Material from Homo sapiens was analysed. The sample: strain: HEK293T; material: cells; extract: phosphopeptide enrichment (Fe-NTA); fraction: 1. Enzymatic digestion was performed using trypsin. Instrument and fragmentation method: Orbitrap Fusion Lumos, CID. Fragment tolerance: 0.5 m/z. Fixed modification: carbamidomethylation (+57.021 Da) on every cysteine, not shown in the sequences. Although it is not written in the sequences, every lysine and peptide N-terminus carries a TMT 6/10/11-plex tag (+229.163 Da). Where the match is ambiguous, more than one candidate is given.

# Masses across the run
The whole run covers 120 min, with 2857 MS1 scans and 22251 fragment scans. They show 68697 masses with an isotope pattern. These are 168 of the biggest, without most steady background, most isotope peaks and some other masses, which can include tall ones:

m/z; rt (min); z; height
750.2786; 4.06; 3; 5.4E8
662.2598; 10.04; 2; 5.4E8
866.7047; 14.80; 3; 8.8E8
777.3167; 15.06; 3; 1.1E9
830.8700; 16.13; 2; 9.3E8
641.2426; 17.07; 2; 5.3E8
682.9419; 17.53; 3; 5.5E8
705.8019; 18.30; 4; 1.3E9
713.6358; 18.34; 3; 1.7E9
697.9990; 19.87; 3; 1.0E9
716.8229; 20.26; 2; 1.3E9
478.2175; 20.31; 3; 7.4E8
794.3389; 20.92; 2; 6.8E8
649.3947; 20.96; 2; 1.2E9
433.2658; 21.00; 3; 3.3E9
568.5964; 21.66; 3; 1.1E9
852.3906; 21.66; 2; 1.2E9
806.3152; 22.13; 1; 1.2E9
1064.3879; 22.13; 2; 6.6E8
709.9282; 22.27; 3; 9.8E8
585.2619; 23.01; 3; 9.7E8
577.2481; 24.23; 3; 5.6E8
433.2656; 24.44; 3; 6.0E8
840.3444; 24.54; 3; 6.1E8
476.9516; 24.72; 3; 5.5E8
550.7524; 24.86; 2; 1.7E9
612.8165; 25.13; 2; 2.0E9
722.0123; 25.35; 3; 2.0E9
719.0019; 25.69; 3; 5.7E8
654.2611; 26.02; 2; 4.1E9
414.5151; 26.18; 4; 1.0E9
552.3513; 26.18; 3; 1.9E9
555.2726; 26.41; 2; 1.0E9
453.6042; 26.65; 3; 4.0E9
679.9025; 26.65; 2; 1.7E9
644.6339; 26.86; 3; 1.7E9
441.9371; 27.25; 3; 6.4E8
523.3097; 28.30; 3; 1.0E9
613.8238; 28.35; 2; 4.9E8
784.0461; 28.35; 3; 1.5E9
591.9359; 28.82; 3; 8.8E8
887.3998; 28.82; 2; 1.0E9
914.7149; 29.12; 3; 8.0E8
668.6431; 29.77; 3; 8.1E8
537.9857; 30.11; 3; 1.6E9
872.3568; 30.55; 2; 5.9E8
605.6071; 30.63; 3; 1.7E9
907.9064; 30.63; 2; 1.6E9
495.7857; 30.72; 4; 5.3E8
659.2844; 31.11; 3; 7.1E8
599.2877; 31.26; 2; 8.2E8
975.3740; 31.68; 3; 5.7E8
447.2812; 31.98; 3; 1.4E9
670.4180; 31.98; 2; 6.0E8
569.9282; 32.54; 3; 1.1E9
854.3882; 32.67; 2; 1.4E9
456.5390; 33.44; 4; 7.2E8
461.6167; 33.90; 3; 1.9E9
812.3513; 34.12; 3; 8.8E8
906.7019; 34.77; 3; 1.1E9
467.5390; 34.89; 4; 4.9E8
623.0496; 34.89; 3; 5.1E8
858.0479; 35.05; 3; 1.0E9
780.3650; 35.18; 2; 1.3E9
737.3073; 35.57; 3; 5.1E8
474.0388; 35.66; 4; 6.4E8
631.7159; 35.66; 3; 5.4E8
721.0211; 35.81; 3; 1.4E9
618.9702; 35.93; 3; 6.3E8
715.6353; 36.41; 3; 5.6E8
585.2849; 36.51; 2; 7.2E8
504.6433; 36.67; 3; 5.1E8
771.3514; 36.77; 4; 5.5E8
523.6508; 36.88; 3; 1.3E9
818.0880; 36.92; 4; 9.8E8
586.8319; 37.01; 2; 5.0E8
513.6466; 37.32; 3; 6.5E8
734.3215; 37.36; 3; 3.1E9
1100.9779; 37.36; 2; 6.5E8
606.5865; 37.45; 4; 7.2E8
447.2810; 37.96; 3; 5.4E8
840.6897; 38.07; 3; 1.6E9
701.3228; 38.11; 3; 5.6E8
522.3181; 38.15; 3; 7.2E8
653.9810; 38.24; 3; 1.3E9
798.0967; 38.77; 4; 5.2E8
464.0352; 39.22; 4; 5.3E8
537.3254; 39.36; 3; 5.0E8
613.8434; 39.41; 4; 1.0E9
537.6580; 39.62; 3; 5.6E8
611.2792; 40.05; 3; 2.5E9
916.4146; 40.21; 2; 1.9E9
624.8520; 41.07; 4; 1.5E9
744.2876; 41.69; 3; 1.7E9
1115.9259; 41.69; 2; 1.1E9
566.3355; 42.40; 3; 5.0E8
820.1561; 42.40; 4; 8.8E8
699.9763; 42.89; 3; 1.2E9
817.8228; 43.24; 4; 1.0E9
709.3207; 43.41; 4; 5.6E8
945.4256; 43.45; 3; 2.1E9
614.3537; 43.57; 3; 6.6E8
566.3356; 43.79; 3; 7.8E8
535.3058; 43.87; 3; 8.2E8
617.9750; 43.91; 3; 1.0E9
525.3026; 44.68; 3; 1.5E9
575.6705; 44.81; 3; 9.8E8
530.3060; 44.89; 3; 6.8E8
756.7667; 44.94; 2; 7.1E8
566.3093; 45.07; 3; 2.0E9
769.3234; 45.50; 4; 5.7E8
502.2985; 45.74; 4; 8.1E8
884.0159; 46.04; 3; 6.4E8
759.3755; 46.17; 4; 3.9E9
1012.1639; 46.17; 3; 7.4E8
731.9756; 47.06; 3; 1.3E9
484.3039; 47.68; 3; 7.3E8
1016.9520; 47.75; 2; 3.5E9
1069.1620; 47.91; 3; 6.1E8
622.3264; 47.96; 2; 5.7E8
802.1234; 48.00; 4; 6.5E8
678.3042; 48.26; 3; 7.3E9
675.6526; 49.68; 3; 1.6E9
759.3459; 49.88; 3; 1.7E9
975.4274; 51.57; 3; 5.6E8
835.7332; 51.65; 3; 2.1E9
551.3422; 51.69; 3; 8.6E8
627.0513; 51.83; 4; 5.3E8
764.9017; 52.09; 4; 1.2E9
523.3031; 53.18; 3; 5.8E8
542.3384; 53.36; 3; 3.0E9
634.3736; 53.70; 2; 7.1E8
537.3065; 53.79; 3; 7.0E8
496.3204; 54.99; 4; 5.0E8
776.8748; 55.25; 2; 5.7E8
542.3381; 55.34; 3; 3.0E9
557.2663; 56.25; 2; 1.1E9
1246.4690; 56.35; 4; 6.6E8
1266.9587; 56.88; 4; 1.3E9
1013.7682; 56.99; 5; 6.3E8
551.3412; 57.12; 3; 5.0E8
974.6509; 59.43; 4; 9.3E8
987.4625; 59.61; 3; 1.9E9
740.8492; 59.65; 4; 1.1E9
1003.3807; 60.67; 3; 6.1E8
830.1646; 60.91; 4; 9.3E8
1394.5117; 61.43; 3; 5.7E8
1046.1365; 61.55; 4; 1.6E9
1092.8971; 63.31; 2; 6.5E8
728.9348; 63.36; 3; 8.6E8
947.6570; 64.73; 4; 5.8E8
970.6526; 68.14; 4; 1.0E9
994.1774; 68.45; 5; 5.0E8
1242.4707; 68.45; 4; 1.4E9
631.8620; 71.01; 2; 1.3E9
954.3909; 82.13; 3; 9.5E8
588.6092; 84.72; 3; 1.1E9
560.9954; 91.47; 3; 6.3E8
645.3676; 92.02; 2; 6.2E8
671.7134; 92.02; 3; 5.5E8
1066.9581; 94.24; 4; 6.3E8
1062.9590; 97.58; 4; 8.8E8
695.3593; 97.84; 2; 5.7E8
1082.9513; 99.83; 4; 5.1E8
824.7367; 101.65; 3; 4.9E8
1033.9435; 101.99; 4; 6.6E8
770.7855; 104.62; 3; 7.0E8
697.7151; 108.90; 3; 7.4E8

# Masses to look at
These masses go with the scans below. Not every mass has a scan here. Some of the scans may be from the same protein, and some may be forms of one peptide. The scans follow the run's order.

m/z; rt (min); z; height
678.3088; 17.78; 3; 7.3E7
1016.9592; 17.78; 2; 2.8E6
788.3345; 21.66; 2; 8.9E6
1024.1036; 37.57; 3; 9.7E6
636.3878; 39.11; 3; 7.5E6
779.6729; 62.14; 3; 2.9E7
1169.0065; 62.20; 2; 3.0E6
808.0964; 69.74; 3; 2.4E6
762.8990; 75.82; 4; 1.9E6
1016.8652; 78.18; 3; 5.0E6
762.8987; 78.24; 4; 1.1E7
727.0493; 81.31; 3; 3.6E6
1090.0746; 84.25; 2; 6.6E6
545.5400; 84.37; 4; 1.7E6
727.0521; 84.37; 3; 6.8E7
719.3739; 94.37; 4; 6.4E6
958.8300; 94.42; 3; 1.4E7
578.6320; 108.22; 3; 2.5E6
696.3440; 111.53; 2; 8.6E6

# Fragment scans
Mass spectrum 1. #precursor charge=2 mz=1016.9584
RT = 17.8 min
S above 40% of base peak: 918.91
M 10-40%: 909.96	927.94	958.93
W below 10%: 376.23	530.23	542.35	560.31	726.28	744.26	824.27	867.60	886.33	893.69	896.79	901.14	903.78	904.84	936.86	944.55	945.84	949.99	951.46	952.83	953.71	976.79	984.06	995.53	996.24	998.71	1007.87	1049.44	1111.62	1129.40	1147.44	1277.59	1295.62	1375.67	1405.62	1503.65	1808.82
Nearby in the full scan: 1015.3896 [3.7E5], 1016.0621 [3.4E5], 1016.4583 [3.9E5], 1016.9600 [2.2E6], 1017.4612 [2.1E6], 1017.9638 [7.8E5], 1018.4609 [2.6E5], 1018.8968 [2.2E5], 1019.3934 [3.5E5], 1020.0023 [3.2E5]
Proposed sequence: GNEPGSDRS[Phospho]PS[Phospho]PSK - 0.85
From: Regulation of nuclear pre-mRNA domain-containing protein 2 (RPRD2, Q5VT52)
Explained peaks:
mz,ion
376.23,y1
560.31,y3
824.27,y5
1147.44,y7
530.23,b3
886.33,b7
726.28,y5-H3PO4
1049.44,y7-H3PO4
1129.40,y7-H2O
1405.62,y11-H3PO4
1111.62,b9-H3PO4
1375.67,b11-H3PO4

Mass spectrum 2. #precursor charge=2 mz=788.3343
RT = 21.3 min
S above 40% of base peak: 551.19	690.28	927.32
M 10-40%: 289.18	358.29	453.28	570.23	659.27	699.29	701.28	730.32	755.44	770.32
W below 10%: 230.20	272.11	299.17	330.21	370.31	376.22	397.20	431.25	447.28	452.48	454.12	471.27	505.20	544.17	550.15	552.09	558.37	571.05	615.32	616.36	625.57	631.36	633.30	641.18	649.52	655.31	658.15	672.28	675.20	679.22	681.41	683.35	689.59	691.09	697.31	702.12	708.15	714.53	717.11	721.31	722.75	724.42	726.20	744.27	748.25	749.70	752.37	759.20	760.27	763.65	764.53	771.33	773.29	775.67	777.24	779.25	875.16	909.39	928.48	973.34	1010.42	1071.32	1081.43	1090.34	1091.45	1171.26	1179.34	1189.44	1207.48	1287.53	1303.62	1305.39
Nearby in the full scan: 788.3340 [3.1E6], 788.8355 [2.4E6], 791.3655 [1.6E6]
Proposed sequence: S[Phospho]AT[Phospho]PEPVTDNR - 0.99
From: Regulation of nuclear pre-mRNA domain-containing protein 2 (RPRD2, Q5VT52)
Explained peaks:
mz,ion
289.18,y2
505.20,y4
701.28,y6
927.32,y8
875.16,b5
1071.32,b7
1287.53,b9
683.35,y6-H2O
909.39,y8-H2O
1010.42,y9-H3PO4
1090.34,y9-H2O
1091.45,y9-NH3
1081.43,y10-H3PO4
370.31,b2-H3PO4
551.19,b3-H3PO4
777.24,b5-H3PO4
973.34,b7-H3PO4
1189.44,b9-H3PO4
779.25,prec-H2O++
552.09,b3-H3PO4 M+1
702.12,y6 M+1
928.48,y8 M+1

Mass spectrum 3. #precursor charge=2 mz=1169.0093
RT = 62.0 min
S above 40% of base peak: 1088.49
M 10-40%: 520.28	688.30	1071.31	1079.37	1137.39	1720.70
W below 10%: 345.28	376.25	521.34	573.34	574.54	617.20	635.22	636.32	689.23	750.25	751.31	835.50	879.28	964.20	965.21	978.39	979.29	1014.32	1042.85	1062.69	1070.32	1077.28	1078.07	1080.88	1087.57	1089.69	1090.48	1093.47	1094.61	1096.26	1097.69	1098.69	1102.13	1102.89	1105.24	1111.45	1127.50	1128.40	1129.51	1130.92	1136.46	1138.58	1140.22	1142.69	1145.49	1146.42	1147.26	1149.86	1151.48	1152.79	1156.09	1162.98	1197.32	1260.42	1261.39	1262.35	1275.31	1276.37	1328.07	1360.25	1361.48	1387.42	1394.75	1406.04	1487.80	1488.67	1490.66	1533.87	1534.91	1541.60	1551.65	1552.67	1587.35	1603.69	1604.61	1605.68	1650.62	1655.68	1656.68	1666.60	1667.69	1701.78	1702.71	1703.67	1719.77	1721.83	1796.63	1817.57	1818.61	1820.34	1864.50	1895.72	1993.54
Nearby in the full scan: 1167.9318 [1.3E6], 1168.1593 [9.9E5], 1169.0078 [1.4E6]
Proposed sequence: DVEDM[Oxidation]ELS[Phospho]DVEDDGSK - 0.99
From: Regulation of nuclear pre-mRNA domain-containing protein 2 (RPRD2, Q5VT52)
Explained peaks:
mz,ion
520.28,y3
635.22,y4
750.25,y5
879.28,y6
978.39,y7
1093.47,y8
573.34,b3
688.30,b4
964.20,b6
1702.71,b12
1817.57,b13
1551.65,y12-H3PO4
1666.60,y13-H3PO4
1146.42,b8-H3PO4
1261.39,b9-H3PO4
1604.61,b12-H3PO4
1719.77,b13-H3PO4
521.34,y3 M+1
574.54,b3 M+1
636.32,y4 M+1
689.23,b4 M+1
751.31,y5 M+1
1094.61,y8 M+1

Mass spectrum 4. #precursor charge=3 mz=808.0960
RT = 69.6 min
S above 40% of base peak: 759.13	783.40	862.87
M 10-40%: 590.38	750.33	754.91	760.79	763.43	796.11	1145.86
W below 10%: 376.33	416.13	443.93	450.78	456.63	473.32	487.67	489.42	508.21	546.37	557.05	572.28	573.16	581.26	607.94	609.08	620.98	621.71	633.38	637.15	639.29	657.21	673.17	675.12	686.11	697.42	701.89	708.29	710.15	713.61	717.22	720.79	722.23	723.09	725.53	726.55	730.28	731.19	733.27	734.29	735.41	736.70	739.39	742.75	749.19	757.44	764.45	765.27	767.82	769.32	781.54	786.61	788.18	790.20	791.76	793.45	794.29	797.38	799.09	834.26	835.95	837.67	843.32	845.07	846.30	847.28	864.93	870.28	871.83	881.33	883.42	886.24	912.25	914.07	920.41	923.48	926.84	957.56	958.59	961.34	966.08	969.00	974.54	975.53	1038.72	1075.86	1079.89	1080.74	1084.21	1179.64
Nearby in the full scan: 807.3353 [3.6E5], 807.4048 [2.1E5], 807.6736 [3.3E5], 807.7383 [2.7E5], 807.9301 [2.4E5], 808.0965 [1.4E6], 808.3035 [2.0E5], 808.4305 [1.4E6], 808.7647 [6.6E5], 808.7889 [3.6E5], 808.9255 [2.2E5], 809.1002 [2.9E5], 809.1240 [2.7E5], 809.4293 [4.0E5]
Proposed sequence: SRPSPGTPTS[Phospho]PSNLTSGLK - 0.90
From: Regulation of nuclear pre-mRNA domain-containing protein 2 (RPRD2, Q5VT52)
Explained peaks:
mz,ion
376.33,y1
489.42,y2
546.37,y3
633.38,y4
1145.86,y9
473.32,b2
788.18,b13++
1179.64,b10-H3PO4
590.38,b10-H3PO4++
796.11,b14-H3PO4++
783.40,a6

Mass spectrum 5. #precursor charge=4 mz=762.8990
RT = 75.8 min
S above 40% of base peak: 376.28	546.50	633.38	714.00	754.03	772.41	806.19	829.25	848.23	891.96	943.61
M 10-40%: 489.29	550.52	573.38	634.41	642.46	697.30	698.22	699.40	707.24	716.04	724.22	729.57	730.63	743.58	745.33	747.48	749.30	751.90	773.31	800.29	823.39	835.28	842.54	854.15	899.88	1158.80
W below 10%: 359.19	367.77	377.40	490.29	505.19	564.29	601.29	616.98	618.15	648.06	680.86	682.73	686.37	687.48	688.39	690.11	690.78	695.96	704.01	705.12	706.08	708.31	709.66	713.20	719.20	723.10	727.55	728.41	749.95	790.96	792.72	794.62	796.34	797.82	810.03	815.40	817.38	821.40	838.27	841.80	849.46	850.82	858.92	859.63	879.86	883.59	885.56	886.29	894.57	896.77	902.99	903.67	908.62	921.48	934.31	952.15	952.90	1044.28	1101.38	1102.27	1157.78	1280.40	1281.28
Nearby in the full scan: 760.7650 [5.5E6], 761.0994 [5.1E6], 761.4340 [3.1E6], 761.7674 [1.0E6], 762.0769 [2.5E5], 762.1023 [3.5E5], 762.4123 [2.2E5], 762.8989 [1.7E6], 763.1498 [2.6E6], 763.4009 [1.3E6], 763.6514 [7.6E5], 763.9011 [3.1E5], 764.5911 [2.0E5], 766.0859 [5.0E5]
Compared with scan 4, the neutral mass is about 626.30 Da heavier. Shared peaks include that scan's y1, y2, y3 and y4.
Proposed sequence: NTGVSPASRPSPGT[Phospho]PTSPSNLTSGLK - 0.65; or NTGVSPASRPSPGTPTS[Phospho]PSNLTSGLK - 0.20; or NTGVSPASRPSPGTPT[Phospho]SPSNLTSGLK - 0.10
From: Regulation of nuclear pre-mRNA domain-containing protein 2 (RPRD2, Q5VT52)
Explained peaks (first sequence):
mz,ion
376.28,y1
489.29,y2
546.50,y3
633.38,y4
716.04,y12++
806.19,y13++
835.28,y14++
883.59,y15++
601.29,b4
688.39,b5
550.52,b9++
642.46,b11++
719.20,b13++
899.88,b16-H2O++
903.67,b17-H3PO4++
952.15,b18-H3PO4++
573.38,y9++ or a4
943.61,b8 or b17-H2O++
377.40,y1 M+1
490.29,y2 M+1
634.41,y4 M+1

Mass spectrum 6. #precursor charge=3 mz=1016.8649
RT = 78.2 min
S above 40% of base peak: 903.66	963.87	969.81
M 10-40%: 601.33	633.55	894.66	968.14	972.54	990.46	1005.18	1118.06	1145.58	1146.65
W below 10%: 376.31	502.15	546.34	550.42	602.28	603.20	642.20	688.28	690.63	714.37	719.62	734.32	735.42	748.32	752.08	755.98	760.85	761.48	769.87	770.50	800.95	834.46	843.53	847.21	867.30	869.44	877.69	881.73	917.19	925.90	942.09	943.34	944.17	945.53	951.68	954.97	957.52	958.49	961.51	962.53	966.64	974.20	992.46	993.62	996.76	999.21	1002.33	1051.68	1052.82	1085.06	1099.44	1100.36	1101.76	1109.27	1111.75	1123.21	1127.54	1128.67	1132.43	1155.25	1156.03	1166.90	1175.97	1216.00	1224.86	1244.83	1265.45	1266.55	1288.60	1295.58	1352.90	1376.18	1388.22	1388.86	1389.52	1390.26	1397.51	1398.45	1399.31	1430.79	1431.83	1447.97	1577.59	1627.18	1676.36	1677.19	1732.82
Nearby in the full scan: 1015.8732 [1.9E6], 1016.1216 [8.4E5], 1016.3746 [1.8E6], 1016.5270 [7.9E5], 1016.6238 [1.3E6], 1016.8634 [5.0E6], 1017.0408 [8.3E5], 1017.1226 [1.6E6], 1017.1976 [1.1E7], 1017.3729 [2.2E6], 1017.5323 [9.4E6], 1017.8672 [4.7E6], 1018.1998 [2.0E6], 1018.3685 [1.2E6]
Compared with scan 4, this peptide measures about 626.31 Da heavier. Recurring here: scan 4's y1, y3, y4 and y9. Shifted by that mass: scan 4's b2 to 1099.44 (b9 here).
Proposed sequence: NTGVSPASRPSPGTPTS[Phospho]PSNLTSGLK - 0.90; or NTGVSPASRPSPGT[Phospho]PTSPSNLTSGLK - 0.05
From: Regulation of nuclear pre-mRNA domain-containing protein 2 (RPRD2, Q5VT52)
Explained peaks (first sequence):
mz,ion
376.31,y1
546.34,y3
633.55,y4
734.32,y5
961.51,y7
1145.58,y9
502.15,b3
601.33,b4
688.28,b5
1099.44,b9
769.87,b14++
834.46,y15-H3PO4++
903.66,b17-H3PO4++
1109.27,b21-H3PO4++
602.28,b4 M+1
735.42,y5 M+1
1146.65,y9 M+1

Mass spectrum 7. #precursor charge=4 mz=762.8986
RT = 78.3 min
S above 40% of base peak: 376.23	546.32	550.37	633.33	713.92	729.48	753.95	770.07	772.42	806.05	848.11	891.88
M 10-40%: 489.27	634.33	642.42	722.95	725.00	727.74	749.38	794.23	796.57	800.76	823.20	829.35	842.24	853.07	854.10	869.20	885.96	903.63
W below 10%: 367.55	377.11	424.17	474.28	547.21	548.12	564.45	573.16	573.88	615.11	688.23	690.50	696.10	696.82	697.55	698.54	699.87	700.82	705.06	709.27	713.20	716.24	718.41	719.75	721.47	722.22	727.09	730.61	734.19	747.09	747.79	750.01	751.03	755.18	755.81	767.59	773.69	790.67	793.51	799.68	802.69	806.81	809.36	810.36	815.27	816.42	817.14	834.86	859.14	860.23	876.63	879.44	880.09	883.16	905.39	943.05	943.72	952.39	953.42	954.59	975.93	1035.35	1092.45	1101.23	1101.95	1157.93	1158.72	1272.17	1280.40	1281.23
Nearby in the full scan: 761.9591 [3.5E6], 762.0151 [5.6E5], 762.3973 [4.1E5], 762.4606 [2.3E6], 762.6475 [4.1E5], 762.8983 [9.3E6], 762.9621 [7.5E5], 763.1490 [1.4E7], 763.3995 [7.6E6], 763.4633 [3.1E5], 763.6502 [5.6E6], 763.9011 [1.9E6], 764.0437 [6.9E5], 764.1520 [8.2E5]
Same neutral mass as scan 6, at another charge and at about the same time. The peaks in common include that scan's b5, b14++, y1, y3 and y4.
Proposed sequence: NTGVSPASRPSPGTPTS[Phospho]PSNLTSGLK - 0.90; or NTGVSPASRPSPGTPT[Phospho]SPSNLTSGLK - 0.05
From: Regulation of nuclear pre-mRNA domain-containing protein 2 (RPRD2, Q5VT52)
Explained peaks (first sequence):
mz,ion
376.23,y1
489.27,y2
546.32,y3
633.33,y4
688.23,b5
550.37,b9++
642.42,b11++
770.07,b14++
869.20,b16++
1101.95,b20++
1157.93,b21++
809.36,b15-H2O++
903.63,b17-H3PO4++
474.28,a3
377.11,y1 M+1
547.21,y3 M+1
634.33,y4 M+1

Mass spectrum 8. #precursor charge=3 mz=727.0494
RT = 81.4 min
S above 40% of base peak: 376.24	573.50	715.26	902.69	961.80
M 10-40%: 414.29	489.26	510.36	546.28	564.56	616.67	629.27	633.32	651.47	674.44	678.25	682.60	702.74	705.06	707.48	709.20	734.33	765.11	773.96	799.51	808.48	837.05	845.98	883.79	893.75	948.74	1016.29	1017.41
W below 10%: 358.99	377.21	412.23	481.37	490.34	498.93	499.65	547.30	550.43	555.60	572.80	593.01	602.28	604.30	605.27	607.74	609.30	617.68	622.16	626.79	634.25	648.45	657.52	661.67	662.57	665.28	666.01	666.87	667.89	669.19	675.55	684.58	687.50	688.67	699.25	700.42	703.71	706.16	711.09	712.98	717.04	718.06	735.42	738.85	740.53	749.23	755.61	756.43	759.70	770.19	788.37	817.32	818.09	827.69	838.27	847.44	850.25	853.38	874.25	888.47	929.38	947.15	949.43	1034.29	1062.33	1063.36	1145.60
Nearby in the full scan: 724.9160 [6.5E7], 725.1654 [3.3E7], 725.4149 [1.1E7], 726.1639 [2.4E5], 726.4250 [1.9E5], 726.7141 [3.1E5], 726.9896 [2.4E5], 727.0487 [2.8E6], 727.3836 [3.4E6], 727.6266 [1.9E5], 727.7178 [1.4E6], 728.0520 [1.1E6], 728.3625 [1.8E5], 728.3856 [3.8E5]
Proposed sequence: PSPGTPTS[Phospho]PSNLTSGLK - 0.45; or PS[Phospho]PGTPTSPSNLTSGLK - 0.35; or PSPGT[Phospho]PTSPSNLTSGLK - 0.15; or PSPGTPT[Phospho]SPSNLTSGLK - 0.05
From: Regulation of nuclear pre-mRNA domain-containing protein 2 (RPRD2, Q5VT52)
Explained peaks (first sequence):
mz,ion
376.24,y1
489.26,y2
546.28,y3
633.32,y4
734.33,y5
847.44,y6
1145.60,y9
573.50,y9++
707.48,y11++
883.79,y15++
414.29,b2
773.96,b13++
845.98,b15++
902.69,b16++
607.74,y10-H3PO4++
674.44,b12-H3PO4++
808.48,b14-H2O++
837.05,b15-H2O++
853.38,b16-H3PO4++
377.21,y1 M+1
490.34,y2 M+1
547.30,y3 M+1
634.25,y4 M+1
735.42,y5 M+1

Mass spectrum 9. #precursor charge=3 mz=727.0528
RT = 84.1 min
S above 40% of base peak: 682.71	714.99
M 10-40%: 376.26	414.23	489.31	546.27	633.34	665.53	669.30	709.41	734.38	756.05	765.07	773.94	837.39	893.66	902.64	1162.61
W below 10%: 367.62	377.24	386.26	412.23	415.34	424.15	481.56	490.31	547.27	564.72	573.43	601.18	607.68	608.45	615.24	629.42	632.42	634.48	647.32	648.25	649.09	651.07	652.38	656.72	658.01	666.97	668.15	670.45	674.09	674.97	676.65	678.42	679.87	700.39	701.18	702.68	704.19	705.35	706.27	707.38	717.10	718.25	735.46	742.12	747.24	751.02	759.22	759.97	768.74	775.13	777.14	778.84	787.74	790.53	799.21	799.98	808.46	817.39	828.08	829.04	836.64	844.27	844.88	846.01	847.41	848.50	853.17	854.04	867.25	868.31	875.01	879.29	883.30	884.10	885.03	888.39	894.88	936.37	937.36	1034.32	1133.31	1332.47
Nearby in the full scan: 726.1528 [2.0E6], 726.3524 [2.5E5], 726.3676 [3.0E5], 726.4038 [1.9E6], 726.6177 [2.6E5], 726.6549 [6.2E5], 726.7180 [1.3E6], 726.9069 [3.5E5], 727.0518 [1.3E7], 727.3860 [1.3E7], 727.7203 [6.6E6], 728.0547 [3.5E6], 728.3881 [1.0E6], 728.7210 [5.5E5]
Compared with scan 4, the neutral mass is about 243.13 Da lighter. Shared peaks include that scan's y1, y2, y3 and y4.
Proposed sequence: PSPGTPTS[Phospho]PSNLTSGLK - 0.95
From: Regulation of nuclear pre-mRNA domain-containing protein 2 (RPRD2, Q5VT52)
Explained peaks:
mz,ion
376.26,y1
489.31,y2
546.27,y3
633.34,y4
734.38,y5
847.41,y6
573.43,y9++
656.72,y10++
756.05,y12++
883.30,y15++
414.23,b2
669.30,b5
773.94,b13++
817.39,b14++
846.01,b15++
902.64,b16++
936.37,b8-H3PO4
765.07,b13-H2O++
808.46,b14-H2O++
893.66,b16-H2O++
377.24,y1 M+1
415.34,b2 M+1
490.31,y2 M+1
547.27,y3 M+1
634.48,y4 M+1
670.45,b5 M+1
735.46,y5 M+1
848.50,y6 M+1
937.36,b8-H3PO4 M+1

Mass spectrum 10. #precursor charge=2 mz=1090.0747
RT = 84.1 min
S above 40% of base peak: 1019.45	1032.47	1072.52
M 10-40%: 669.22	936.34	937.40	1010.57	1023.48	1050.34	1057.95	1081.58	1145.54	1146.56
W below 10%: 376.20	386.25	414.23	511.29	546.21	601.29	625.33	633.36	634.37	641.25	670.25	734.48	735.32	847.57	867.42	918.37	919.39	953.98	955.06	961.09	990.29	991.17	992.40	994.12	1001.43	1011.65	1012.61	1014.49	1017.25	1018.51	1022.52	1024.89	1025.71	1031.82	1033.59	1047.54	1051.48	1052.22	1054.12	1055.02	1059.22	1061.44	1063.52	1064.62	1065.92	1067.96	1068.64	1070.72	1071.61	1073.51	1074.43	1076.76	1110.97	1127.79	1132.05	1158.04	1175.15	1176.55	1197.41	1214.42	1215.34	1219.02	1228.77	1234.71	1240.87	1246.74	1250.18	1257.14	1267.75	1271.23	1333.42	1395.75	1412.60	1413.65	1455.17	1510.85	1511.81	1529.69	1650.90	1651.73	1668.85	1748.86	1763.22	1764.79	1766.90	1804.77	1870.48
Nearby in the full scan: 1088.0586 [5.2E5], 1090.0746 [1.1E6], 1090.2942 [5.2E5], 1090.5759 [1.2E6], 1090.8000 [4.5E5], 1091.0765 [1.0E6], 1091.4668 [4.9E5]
The same neutral mass as scan 9, in a different charge state and at about the same time. The peaks in common include that scan's b2, b5, y1, y4, y5 and y6.
Proposed sequence: PSPGTPTS[Phospho]PSNLTSGLK - 0.95
From: Regulation of nuclear pre-mRNA domain-containing protein 2 (RPRD2, Q5VT52)
Explained peaks:
mz,ion
376.20,y1
633.36,y4
734.48,y5
847.57,y6
1145.54,y9
1413.65,y11
1510.85,y12
1668.85,y14
414.23,b2
511.29,b3
669.22,b5
867.42,b7
1748.86,y15-NH3
936.34,b8-H3PO4
1234.71,b11-H3PO4
1529.69,b13-NH3
386.25,a2
641.25,a5
670.25,b5 M+1

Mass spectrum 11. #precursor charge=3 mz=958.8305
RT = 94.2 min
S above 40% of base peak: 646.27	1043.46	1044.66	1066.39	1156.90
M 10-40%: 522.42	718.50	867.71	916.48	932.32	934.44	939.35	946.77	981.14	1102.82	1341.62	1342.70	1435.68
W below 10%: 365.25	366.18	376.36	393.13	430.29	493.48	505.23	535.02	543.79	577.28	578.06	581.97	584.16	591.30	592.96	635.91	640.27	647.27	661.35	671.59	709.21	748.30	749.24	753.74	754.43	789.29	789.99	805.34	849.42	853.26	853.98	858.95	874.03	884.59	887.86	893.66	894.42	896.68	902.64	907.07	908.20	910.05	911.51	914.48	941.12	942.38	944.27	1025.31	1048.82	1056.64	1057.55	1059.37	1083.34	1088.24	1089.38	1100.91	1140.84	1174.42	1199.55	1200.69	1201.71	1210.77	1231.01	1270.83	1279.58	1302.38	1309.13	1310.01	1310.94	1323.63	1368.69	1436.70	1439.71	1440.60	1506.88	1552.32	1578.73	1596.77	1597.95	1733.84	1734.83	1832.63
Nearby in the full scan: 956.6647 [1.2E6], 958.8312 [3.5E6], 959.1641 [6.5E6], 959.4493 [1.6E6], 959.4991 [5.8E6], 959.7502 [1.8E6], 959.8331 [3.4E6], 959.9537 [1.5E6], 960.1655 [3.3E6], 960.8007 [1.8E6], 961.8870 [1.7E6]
Proposed sequence: SLFS[Phospho]PQNTLAAPTGHPPTSGVEK - 0.95
From: Regulation of nuclear pre-mRNA domain-containing protein 2 (RPRD2, Q5VT52)
Explained peaks:
mz,ion
376.36,y1
505.23,y2
661.35,y4
748.30,y5
849.42,y6
946.77,y7
1043.46,y8
522.42,y8++
591.30,y9++
1435.68,y12
718.50,y12++
1506.88,y13
896.68,y16++
1066.39,y19++
430.29,b2
577.28,b3
1083.34,b7
1368.69,b10
1439.71,b11
916.48,b15++
646.27,b4-H3PO4
1199.55,b9-H3PO4
1341.62,b11-H3PO4
1596.77,b14-H3PO4
1733.84,b15-H3PO4
867.71,b15-H3PO4++
647.27,b4-H3PO4 M+1
749.24,y5 M+1
1044.66,y8 M+1
1342.70,b11-H3PO4 M+1
1436.70,y12 M+1
1440.60,b11 M+1
1597.95,b14-H3PO4 M+1
1734.83,b15-H3PO4 M+1

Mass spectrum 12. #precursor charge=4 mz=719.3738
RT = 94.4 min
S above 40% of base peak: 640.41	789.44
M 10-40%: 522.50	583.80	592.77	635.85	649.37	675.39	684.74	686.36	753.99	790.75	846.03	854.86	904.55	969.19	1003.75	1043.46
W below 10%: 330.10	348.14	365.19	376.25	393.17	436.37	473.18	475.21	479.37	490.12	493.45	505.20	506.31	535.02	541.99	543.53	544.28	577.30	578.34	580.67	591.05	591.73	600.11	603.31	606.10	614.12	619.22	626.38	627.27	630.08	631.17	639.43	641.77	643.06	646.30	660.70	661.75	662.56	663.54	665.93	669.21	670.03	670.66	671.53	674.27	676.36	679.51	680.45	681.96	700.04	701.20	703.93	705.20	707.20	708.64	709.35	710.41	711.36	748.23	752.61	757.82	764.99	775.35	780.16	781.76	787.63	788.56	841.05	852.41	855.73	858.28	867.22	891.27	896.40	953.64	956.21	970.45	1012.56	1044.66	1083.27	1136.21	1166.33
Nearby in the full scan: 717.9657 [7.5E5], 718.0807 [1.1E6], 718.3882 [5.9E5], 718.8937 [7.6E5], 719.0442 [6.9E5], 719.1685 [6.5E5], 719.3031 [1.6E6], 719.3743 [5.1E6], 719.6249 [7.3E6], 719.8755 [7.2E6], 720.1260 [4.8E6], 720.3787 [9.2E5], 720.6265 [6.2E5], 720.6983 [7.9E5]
The same neutral mass as scan 11, at another charge and at about the same time. Shared peaks include that scan's b3, b7, y1, y2, y5, y8, y8++ and y16++.
Proposed sequence: SLFS[Phospho]PQNTLAAPTGHPPTSGVEK - 0.98
From: Regulation of nuclear pre-mRNA domain-containing protein 2 (RPRD2, Q5VT52)
Explained peaks:
mz,ion
376.25,y1
505.20,y2
748.23,y5
1043.46,y8
522.50,y8++
753.99,y13++
789.44,y14++
846.03,y15++
896.40,y16++
953.64,y17++
577.30,b3
969.19,b6
1083.27,b7
592.77,b8++
649.37,b9++
684.74,b10++
646.30,b4-H3PO4
671.53,b11-H3PO4++
635.85,b10-H3PO4++ or y17+++
506.31,y2 M+1
578.34,b3 M+1
1044.66,y8 M+1

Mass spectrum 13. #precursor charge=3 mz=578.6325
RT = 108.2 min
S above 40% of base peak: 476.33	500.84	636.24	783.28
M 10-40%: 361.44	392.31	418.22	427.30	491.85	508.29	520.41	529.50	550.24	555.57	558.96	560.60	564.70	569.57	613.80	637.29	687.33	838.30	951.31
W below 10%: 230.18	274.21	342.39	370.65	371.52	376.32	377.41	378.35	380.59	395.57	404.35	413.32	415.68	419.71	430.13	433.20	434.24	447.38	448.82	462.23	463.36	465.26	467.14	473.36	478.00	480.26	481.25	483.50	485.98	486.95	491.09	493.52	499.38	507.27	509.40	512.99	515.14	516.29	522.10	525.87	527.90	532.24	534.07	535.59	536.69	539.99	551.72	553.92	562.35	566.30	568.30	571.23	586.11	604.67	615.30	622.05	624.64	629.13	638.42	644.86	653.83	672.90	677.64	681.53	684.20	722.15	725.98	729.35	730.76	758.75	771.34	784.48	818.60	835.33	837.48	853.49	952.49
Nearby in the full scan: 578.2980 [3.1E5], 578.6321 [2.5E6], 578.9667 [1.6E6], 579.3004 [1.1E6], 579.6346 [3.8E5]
Proposed sequence: LSSS[Phospho]PGLFGAFSVR - 0.70; or LSS[Phospho]SPGLFGAFSVR - 0.25; or LS[Phospho]SSPGLFGAFSVR - 0.05
From: Regulation of nuclear pre-mRNA domain-containing protein 2 (RPRD2, Q5VT52)
Explained peaks (first sequence):
mz,ion
274.21,y2
508.29,y4
636.24,y6
783.28,y7
392.31,y7++
430.13,b2
684.20,b4
838.30,b6
419.71,b6++
951.31,b7
476.33,b7++
550.24,b8++
613.80,b10++
853.49,b7-H3PO4
427.30,b7-H3PO4++
500.84,b8-H3PO4++
529.50,b9-H3PO4++
564.70,b10-H3PO4++
687.33,b11++ or y13-H2O++
509.40,y4 M+1
637.29,y6 M+1
952.49,b7 M+1

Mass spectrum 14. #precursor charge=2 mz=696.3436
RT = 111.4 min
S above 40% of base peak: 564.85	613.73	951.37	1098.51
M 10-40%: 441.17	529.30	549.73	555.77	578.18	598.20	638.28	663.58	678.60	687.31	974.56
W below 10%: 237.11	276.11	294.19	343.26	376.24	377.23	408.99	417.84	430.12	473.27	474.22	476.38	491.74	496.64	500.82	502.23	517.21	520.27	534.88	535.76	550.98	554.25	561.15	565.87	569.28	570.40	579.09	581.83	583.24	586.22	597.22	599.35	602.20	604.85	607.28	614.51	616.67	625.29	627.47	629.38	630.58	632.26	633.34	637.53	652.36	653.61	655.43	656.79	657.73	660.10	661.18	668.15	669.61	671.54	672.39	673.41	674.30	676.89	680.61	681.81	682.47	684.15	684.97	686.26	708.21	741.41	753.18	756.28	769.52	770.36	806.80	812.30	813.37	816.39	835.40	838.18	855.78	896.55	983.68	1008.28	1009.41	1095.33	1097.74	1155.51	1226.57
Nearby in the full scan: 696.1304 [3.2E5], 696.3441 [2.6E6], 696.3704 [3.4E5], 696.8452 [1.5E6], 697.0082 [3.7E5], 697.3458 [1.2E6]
Proposed sequence: LSSS[Phospho]PGLFGAF - 0.80; or LSS[Phospho]SPGLFGAF - 0.15
From: Regulation of nuclear pre-mRNA domain-containing protein 2 (RPRD2, Q5VT52)
Explained peaks (first sequence):
mz,ion
237.11,y2
294.19,y3
441.17,y4
554.25,y5
708.21,y7
343.26,b1
430.12,b2
517.21,b3
684.15,b4
1098.51,b8
1155.51,b9
1226.57,b10
276.11,y3-H2O
586.22,b4-H3PO4
951.37,b7 or y10-H3PO4
687.31,prec-H2O++
684.97,b4 M+1

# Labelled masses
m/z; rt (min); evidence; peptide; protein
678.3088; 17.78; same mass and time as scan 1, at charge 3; GNEPGSDRS[Phospho]PS[Phospho]PSK; RPRD2
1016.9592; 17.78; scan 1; GNEPGSDRS[Phospho]PS[Phospho]PSK; RPRD2
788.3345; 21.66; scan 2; S[Phospho]AT[Phospho]PEPVTDNR; RPRD2
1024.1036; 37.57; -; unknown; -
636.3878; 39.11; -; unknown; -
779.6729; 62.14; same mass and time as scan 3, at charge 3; DVEDM[Oxidation]ELS[Phospho]DVEDDGSK; RPRD2
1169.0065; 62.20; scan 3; DVEDM[Oxidation]ELS[Phospho]DVEDDGSK; RPRD2
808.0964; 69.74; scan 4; SRPSPGTPTS[Phospho]PSNLTSGLK; RPRD2
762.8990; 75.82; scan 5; NTGVSPASRPSPGT[Phospho]PTSPSNLTSGLK (site uncertain); RPRD2
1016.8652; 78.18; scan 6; NTGVSPASRPSPGTPTS[Phospho]PSNLTSGLK (site uncertain); RPRD2
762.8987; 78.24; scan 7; NTGVSPASRPSPGTPTS[Phospho]PSNLTSGLK (site uncertain); RPRD2
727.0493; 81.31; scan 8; PSPGTPTS[Phospho]PSNLTSGLK (site uncertain); RPRD2
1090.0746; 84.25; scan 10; PSPGTPTS[Phospho]PSNLTSGLK; RPRD2
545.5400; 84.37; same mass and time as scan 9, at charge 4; PSPGTPTS[Phospho]PSNLTSGLK; RPRD2
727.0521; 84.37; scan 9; PSPGTPTS[Phospho]PSNLTSGLK; RPRD2
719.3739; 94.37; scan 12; SLFS[Phospho]PQNTLAAPTGHPPTSGVEK; RPRD2
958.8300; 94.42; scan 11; SLFS[Phospho]PQNTLAAPTGHPPTSGVEK; RPRD2
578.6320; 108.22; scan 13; LSSS[Phospho]PGLFGAFSVR (site uncertain); RPRD2
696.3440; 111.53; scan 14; LSSS[Phospho]PGLFGAF (site uncertain); RPRD2

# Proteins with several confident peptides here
- Scans 1, 2, 3, 4, 5, 6, 7, 8, 9, 10, 11, 12, 13 and 14: 9 peptides of Regulation of nuclear pre-mRNA domain-containing protein 2 (RPRD2, Q5VT52). These scans cover residues 356-382, 469-494, 906-933 and 973-995 of its 1461 residues.